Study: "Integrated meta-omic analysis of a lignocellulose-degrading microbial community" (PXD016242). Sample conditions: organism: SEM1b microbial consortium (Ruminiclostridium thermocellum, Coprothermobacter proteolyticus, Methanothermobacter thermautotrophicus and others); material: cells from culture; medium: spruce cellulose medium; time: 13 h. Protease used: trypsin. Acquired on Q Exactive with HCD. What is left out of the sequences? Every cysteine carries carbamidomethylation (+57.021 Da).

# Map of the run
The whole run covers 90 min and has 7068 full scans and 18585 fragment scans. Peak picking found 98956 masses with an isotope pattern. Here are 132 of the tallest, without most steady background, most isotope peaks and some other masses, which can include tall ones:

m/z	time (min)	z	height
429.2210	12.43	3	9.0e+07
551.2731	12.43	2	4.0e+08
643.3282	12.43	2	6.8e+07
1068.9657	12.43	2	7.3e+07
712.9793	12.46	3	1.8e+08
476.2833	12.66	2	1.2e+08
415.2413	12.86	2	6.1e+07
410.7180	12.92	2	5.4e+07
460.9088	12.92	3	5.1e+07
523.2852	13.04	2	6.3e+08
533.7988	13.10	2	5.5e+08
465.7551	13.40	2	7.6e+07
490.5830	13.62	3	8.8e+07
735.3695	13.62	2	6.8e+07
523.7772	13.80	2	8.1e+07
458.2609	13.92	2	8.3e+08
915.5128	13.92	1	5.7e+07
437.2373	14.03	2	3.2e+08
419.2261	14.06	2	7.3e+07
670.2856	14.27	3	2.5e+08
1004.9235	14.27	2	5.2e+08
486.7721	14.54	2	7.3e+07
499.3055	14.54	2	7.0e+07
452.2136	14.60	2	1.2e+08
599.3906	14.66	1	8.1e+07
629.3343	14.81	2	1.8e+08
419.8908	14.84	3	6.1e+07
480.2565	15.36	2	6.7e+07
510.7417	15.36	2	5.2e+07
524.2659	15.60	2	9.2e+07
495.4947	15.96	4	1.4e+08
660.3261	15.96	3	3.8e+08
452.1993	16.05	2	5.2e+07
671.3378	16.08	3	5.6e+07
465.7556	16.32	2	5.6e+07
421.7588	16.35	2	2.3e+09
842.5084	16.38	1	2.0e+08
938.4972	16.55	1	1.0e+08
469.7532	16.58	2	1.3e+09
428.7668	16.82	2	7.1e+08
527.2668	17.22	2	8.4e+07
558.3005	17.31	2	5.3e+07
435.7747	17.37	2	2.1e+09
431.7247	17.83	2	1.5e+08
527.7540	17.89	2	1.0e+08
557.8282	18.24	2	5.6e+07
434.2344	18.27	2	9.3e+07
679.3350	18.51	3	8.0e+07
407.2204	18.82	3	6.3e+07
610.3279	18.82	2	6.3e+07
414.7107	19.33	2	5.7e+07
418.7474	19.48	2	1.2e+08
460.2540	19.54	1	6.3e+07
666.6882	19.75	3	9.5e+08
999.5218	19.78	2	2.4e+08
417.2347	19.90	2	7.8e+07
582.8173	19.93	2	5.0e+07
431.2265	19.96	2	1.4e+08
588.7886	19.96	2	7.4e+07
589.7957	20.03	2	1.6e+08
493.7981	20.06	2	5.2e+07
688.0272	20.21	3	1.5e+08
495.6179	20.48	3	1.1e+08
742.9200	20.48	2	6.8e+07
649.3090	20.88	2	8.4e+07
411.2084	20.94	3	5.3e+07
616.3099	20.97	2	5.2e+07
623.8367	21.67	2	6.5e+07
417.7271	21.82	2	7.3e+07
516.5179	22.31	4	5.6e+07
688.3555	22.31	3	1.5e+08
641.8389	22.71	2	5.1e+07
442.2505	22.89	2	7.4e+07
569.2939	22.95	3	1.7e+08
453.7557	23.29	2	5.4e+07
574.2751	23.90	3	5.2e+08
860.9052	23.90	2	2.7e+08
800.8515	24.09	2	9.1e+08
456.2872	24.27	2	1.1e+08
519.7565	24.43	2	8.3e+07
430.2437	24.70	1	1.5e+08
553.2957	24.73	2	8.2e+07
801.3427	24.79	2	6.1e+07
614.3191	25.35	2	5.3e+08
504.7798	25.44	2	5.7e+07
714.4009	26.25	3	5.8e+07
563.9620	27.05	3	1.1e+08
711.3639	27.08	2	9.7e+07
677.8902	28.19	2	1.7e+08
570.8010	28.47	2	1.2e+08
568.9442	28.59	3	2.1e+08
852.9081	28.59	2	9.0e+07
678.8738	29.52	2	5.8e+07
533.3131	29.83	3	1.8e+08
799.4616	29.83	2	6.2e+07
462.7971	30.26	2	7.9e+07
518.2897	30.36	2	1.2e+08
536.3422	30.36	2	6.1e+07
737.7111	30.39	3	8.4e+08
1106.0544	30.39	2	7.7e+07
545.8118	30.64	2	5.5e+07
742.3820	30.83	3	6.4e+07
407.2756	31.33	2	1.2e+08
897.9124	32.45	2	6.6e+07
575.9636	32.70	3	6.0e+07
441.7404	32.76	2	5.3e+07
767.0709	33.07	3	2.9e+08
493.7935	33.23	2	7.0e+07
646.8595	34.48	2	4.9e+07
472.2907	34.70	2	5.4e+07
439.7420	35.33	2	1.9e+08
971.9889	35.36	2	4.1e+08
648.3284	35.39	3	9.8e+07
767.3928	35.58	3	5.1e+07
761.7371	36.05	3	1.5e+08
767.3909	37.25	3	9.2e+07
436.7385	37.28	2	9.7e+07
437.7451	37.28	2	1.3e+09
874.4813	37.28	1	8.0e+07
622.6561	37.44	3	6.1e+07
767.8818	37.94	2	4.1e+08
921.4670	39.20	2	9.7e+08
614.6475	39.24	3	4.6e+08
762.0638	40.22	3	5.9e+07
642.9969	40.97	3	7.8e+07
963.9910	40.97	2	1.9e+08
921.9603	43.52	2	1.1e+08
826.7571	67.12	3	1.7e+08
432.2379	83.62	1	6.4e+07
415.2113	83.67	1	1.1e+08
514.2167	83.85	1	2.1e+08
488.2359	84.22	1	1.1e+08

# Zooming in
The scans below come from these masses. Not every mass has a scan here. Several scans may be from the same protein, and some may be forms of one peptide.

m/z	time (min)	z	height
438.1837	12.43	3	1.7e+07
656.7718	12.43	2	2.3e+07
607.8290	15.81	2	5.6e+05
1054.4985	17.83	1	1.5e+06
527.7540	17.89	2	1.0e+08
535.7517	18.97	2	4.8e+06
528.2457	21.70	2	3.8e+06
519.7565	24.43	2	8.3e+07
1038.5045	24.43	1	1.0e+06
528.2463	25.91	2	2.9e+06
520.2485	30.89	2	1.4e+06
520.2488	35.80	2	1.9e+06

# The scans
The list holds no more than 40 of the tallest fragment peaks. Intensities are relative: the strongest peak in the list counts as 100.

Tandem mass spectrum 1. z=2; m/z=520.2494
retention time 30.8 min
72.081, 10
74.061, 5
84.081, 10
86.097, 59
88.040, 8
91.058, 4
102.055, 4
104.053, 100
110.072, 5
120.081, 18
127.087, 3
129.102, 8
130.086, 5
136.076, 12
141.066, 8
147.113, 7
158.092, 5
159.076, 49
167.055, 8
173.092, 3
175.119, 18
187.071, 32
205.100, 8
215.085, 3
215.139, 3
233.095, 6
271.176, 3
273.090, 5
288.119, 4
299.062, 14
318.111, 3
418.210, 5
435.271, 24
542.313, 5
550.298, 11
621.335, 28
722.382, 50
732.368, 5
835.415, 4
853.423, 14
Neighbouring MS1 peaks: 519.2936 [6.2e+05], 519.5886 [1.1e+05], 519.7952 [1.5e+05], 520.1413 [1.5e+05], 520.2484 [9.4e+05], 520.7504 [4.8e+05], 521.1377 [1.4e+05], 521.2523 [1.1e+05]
Explained peaks: y1 +R 175.12, y3 +FL 435.27, y4 +D 550.30, y5 +A 621.34, y6 +T 722.38, y7 +M 853.42, b2 +N[+0.9840]A 187.07, b3 +M 318.11, y1-NH3 158.09, y2-NH3 271.18, y7-H2O 835.42, y7-H2O^2 418.21, a1 88.04, a2 159.08, internal TA 173.09, internal MT-CO 205.10, internal MT-H2O 215.09, internal MT 233.10, internal TAD 288.12, immonium T 74.06, immonium L/I 86.10, immonium M 104.05, immonium F 120.08
Peptide: N[+0.9840]AMTADFLR (confidence 0.98)

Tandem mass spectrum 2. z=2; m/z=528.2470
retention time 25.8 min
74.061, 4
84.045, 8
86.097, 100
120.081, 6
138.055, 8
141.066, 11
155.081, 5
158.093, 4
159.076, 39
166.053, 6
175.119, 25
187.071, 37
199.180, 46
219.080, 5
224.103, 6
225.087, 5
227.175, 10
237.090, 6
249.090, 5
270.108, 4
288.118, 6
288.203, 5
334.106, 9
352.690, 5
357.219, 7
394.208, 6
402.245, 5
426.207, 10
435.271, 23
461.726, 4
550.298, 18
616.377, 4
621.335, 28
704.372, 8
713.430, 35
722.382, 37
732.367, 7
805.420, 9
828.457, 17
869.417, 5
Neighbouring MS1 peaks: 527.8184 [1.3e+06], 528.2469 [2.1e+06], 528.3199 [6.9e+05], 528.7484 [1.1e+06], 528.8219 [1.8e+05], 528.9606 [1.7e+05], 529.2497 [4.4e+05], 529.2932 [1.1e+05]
Compared with scan 1, the neutral mass is about 16.00 Da heavier. Recurring here: that scan's b2, y1, y3, y4, y5 and y6. Moved by the same mass: that scan's b3 to 334.11, y7 to 869.42.
Explained peaks: y1 +R 175.12, y2 +L 288.20, y3 +F 435.27, y4 +D 550.30, y5 +A 621.34, y6 +T 722.38, y7 +M[+15.9949] 869.42, b2 +N[+0.9840]A 187.07, b3 +M[+15.9949] 334.11, y1-NH3 158.09, y6-H2O 704.37, y6-H2O^2 352.69, y7-CH4SO 805.42, y7-H2O^2 426.21, y8-H2O^2 461.73, b3-CH4SO 270.11, a2 159.08, internal AM[+15.9949] 219.08, internal M[+15.9949]T 249.09, internal TAD 288.12, immonium T 74.06, immonium L/I 86.10, immonium F 120.08
Peptide: N[+0.9840]AM[+15.9949]TADFLR (confidence 0.98)

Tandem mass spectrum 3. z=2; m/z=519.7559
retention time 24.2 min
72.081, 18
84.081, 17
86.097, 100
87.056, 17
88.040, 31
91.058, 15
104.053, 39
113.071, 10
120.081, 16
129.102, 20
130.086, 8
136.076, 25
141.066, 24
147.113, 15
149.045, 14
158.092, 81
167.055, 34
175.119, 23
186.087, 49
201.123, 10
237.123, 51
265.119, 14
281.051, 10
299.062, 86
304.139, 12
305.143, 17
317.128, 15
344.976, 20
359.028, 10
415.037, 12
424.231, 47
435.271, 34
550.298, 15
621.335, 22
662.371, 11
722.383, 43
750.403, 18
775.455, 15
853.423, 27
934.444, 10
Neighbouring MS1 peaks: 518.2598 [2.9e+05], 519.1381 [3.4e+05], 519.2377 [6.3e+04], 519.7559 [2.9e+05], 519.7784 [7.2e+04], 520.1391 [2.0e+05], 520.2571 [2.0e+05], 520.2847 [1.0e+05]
Compared with scan 1, this peptide measures about 0.99 Da lighter. Recurring here: that scan's y1, y3, y4, y5, y6 and y7. Moved by the same mass: that scan's b2 to 186.09, b3 to 317.13.
Explained peaks: y1 +R 175.12, y3 +FL 435.27, y4 +D 550.30, y5 +A 621.34, y6 +T 722.38, y7 +M 853.42, b2 +NA 186.09, b3 +M 317.13, a1 87.06, a2 158.09, immonium L/I 86.10, immonium D 88.04, immonium M 104.05, immonium F 120.08
Peptide: NAMTADFLR (confidence 0.99)

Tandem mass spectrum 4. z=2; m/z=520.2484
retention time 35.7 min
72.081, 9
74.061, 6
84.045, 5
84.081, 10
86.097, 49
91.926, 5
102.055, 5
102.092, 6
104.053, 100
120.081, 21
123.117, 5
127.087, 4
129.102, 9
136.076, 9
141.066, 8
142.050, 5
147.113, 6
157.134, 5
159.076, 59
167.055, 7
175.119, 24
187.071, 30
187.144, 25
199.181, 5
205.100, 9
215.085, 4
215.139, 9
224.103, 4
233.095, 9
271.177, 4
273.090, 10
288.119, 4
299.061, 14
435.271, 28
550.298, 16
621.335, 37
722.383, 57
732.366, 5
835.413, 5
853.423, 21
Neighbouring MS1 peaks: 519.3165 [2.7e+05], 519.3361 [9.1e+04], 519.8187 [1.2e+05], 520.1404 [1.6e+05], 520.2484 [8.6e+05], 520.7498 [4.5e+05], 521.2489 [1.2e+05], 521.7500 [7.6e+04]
Same precursor as scan 1, but 5 min later. The peaks in common include scan 1's b2, y1, y3, y4, y5, y6 and y7.
Explained peaks: y1 +R 175.12, y3 +FL 435.27, y4 +D 550.30, y5 +A 621.34, y6 +T 722.38, y7 +M 853.42, b2 +N[+0.9840]A 187.07, y2-NH3 271.18, y7-H2O 835.41, a2 159.08, internal MT-CO 205.10, internal MT-H2O 215.09, internal MT 233.10, internal TAD 288.12, immonium T 74.06, immonium L/I 86.10, immonium M 104.05, immonium F 120.08
Peptide: N[+0.9840]AMTADFLR (confidence 0.95)

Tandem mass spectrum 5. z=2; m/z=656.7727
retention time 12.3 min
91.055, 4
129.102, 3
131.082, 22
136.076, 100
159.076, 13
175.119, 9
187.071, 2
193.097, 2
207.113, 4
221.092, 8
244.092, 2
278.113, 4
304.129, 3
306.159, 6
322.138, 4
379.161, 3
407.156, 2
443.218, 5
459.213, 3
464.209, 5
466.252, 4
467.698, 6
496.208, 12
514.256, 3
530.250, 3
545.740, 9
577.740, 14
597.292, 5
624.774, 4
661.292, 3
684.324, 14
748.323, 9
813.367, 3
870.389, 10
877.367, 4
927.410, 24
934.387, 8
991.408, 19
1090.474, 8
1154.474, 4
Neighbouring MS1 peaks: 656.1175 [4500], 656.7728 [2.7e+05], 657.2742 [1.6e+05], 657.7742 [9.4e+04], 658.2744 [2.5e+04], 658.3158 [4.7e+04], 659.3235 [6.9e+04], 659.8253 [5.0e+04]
Explained peaks: y1 +R 175.12, y2 +M 306.16, y3 +H 443.22, y4 +A 514.26, y5 +M[+15.9949] 661.29, y6 +S 748.32, y7 +E 877.37, y8 +G 934.39, y8^2 467.70, y9 +G 991.41, y9^2 496.21, y10 +Y 1154.47, y10^2 577.74, b2 +SA 159.08, b3 +Y 322.14, b4 +G 379.16, y5-CH4SO 597.29, y6-CH4SO 684.32, y7-CH4SO 813.37, y8-CH4SO 870.39, y9-CH4SO 927.41, y9-CH4SO^2 464.21, y10-CH4SO 1090.47, y10-CH4SO^2 545.74, b3-H2O 304.13, a2 131.08, prec-CH4SO^2 624.77, internal GE 187.07, internal YG-CO 193.10, internal YG 221.09, internal GGE 244.09, internal YGG 278.11, internal YGGE 407.16, immonium Y 136.08
Peptide: SAYGGESM[+15.9949]AHMR (confidence 0.95)

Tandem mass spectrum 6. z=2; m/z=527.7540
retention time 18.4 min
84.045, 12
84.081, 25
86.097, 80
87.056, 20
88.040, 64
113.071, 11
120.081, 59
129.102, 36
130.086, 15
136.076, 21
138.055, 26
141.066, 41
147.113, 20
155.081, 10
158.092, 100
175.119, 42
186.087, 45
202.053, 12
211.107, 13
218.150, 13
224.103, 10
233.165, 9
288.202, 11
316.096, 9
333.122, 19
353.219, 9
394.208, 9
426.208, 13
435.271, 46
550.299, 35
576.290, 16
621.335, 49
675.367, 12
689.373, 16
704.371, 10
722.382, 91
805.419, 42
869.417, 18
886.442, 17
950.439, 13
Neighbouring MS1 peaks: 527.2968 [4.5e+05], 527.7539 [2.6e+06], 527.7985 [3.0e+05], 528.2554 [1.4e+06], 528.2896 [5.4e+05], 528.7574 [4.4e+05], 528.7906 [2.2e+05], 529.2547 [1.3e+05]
Against scan 2, this peptide measures about 0.99 Da lighter. Shared peaks include that scan's y1, y2, y3, y4, y5, y6 and y7. Moved by the same mass: that scan's b2 to 186.09, b3 to 333.12.
Explained peaks: y1 +R 175.12, y2 +L 288.20, y3 +F 435.27, y4 +D 550.30, y5 +A 621.34, y6 +T 722.38, y7 +M[+15.9949] 869.42, b2 +NA 186.09, b3 +M[+15.9949] 333.12, y6-H2O 704.37, y7-CH4SO 805.42, y7-H2O^2 426.21, b3-NH3 316.10, a1 87.06, a2 158.09, immonium L/I 86.10, immonium D 88.04, immonium F 120.08
Peptide: NAM[+15.9949]TADFLR (confidence 0.99)

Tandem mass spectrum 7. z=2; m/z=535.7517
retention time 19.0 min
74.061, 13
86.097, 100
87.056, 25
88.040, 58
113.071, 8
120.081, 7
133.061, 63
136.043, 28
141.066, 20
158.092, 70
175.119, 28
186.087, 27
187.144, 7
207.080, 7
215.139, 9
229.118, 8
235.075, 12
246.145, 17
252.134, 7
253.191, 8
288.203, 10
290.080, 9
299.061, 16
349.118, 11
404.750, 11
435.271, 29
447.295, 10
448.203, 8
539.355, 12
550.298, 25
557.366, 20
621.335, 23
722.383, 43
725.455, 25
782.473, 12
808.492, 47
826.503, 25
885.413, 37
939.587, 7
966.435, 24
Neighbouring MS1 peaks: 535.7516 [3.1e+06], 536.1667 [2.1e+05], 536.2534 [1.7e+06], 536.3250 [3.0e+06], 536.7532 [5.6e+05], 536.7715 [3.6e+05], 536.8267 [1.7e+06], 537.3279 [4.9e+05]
Against scan 3, the neutral mass is about 31.99 Da heavier. Shared peaks include scan 3's b2, y1, y3, y4, y5 and y6. Moved by the same mass: scan 3's b3 to 349.12, y7 to 885.41.
Explained peaks: y1 +R 175.12, y2 +L 288.20, y3 +F 435.27, y4 +D 550.30, y5 +A 621.34, y6 +T 722.38, y7 +M[+31.9898] 885.41, b2 +NA 186.09, b3 +M[+31.9898] 349.12, a1 87.06, a2 158.09, internal AM[+31.9898]-CO 207.08, internal AM[+31.9898] 235.08, immonium T 74.06, immonium L/I 86.10, immonium D 88.04, immonium F 120.08
Peptide: NAM[+31.9898]TADFLR (confidence 0.90)

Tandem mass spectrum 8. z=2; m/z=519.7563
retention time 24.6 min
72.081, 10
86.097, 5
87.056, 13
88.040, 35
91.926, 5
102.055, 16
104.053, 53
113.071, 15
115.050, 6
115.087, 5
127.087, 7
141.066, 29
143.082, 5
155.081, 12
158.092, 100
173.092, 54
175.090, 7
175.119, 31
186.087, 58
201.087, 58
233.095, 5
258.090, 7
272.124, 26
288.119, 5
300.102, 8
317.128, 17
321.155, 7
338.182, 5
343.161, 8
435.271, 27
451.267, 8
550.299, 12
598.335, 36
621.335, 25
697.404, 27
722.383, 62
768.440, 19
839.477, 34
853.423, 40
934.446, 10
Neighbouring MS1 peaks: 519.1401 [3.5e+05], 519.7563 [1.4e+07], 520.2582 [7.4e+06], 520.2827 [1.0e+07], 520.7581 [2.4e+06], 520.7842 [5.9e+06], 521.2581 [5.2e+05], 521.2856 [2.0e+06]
The same precursor as scan 3 and at about the same time. Recurring here: scan 3's b2, b3, y1, y3, y4, y5, y6 and y7.
Explained peaks: y1 +R 175.12, y3 +FL 435.27, y4 +D 550.30, y5 +A 621.34, y6 +T 722.38, y7 +M 853.42, b2 +NA 186.09, b3 +M 317.13, b3-NH3 300.10, a1 87.06, a2 158.09, internal TA-H2O 155.08, internal TA 173.09, internal MT 233.10, internal TAD 288.12, immonium L/I 86.10, immonium D 88.04, immonium M 104.05
Peptide: NAMTADFLR (confidence 0.99)

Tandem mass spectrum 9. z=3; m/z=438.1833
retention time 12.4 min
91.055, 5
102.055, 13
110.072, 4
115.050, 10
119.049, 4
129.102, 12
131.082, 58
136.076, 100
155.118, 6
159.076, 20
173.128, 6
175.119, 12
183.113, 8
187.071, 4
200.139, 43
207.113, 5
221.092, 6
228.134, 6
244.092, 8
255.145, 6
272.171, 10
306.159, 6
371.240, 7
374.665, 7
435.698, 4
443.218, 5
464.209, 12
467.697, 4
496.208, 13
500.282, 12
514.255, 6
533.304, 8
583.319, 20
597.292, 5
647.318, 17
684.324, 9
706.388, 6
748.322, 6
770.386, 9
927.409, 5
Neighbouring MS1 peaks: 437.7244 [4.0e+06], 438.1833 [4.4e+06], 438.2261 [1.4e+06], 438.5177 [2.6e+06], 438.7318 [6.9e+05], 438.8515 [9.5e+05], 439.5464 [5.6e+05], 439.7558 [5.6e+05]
The same neutral mass as scan 5, in a different charge state and at about the same time. The peaks in common include scan 5's b2, y1, y2, y3, y4, y6, y8^2 and y9^2.
Explained peaks: y1 +R 175.12, y2 +M 306.16, y3 +H 443.22, y4 +A 514.26, y6 +SM[+15.9949] 748.32, y6^2 374.67, y8^2 +GE 467.70, y9^2 +G 496.21, b2 +SA 159.08, y5-CH4SO 597.29, y6-CH4SO 684.32, y8-CH4SO^2 435.70, y9-CH4SO 927.41, y9-CH4SO^2 464.21, a2 131.08, internal GG 115.05, internal GE 187.07, internal YG 221.09, internal GGE 244.09, immonium E 102.06, immonium H 110.07, immonium Y 136.08
Peptide: SAYGGESM[+15.9949]AHMR (confidence 0.90)

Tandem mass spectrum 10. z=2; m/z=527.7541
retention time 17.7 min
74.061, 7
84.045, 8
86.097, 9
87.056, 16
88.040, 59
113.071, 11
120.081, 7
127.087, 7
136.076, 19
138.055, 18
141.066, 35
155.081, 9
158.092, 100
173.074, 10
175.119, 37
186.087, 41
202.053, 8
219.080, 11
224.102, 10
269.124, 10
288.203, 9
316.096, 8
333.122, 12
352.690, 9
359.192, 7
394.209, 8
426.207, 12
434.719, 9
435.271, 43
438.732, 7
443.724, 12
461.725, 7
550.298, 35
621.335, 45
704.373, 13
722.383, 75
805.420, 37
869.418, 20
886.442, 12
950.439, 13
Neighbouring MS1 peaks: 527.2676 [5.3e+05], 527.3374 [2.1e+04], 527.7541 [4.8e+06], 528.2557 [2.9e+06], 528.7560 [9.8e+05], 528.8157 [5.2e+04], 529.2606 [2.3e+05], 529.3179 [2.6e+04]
Same precursor as scan 6. Recurring here: that scan's b3, y1, y2, y3, y4, y5, y6 and y7.
Explained peaks: y1 +R 175.12, y2 +L 288.20, y3 +F 435.27, y4 +D 550.30, y5 +A 621.34, y6 +T 722.38, y7 +M[+15.9949] 869.42, b2 +NA 186.09, b3 +M[+15.9949] 333.12, y6-H2O 704.37, y6-H2O^2 352.69, y7-CH4SO 805.42, y7-H2O^2 426.21, y8-H2O^2 461.73, b3-CH4SO 269.12, b3-NH3 316.10, a1 87.06, a2 158.09, internal AM[+15.9949] 219.08, immonium T 74.06, immonium L/I 86.10, immonium D 88.04, immonium F 120.08
Peptide: NAM[+15.9949]TADFLR (confidence 0.99)

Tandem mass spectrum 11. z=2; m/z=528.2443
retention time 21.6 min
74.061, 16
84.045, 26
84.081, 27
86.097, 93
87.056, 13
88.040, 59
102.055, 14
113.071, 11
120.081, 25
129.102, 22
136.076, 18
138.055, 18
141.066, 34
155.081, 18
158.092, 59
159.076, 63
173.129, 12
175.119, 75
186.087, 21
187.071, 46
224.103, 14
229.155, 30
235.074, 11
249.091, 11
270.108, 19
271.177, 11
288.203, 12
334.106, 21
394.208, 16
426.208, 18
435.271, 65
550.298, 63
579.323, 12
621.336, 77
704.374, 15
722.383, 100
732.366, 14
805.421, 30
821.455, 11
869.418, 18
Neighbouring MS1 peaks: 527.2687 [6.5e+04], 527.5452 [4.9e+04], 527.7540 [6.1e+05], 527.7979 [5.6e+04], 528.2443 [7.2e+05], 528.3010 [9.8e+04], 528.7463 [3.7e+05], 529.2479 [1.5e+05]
The same precursor as scan 2, but 4 min earlier. The peaks in common include scan 2's b3, y1, y2, y3, y4, y5, y6 and y7.
Explained peaks: y1 +R 175.12, y2 +L 288.20, y3 +F 435.27, y4 +D 550.30, y5 +A 621.34, y6 +T 722.38, y7 +M[+15.9949] 869.42, b2 +N[+0.9840]A 187.07, b3 +M[+15.9949] 334.11, y1-NH3 158.09, y2-NH3 271.18, y6-H2O 704.37, y7-CH4SO 805.42, y7-H2O^2 426.21, b3-CH4SO 270.11, a1 88.04, a2 159.08, internal M[+15.9949]T 249.09, immonium T 74.06, immonium L/I 86.10, immonium F 120.08
Peptide: N[+0.9840]AM[+15.9949]TADFLR (confidence 0.98)

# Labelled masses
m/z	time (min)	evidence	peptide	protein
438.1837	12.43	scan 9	SAYGGESM[+15.9949]AHMR	Rubrerythrin (A3DGB3)
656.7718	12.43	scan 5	SAYGGESM[+15.9949]AHMR	Rubrerythrin (A3DGB3)
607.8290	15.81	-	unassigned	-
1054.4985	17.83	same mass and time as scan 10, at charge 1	NAM[+15.9949]TADFLR	Rubrerythrin (A3DGB3)
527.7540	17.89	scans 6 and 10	NAM[+15.9949]TADFLR	Rubrerythrin (A3DGB3)
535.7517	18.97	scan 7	NAM[+31.9898]TADFLR	Rubrerythrin (A3DGB3)
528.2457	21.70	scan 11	N[+0.9840]AM[+15.9949]TADFLR	Rubrerythrin (A3DGB3)
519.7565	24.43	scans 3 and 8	NAMTADFLR	Rubrerythrin (A3DGB3)
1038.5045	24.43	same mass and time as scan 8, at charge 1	NAMTADFLR	Rubrerythrin (A3DGB3)
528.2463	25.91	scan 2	N[+0.9840]AM[+15.9949]TADFLR	Rubrerythrin (A3DGB3)
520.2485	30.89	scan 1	N[+0.9840]AMTADFLR	Rubrerythrin (A3DGB3)
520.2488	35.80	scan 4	N[+0.9840]AMTADFLR	Rubrerythrin (A3DGB3)

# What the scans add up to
- Scans 1, 2, 3, 4, 5, 6, 7, 8, 9, 10 and 11: 2 peptides of Rubrerythrin (Cthe_1771, A3DGB3, Acetivibrio thermocellus). These scans cover residues 5-25 of its 184 residues.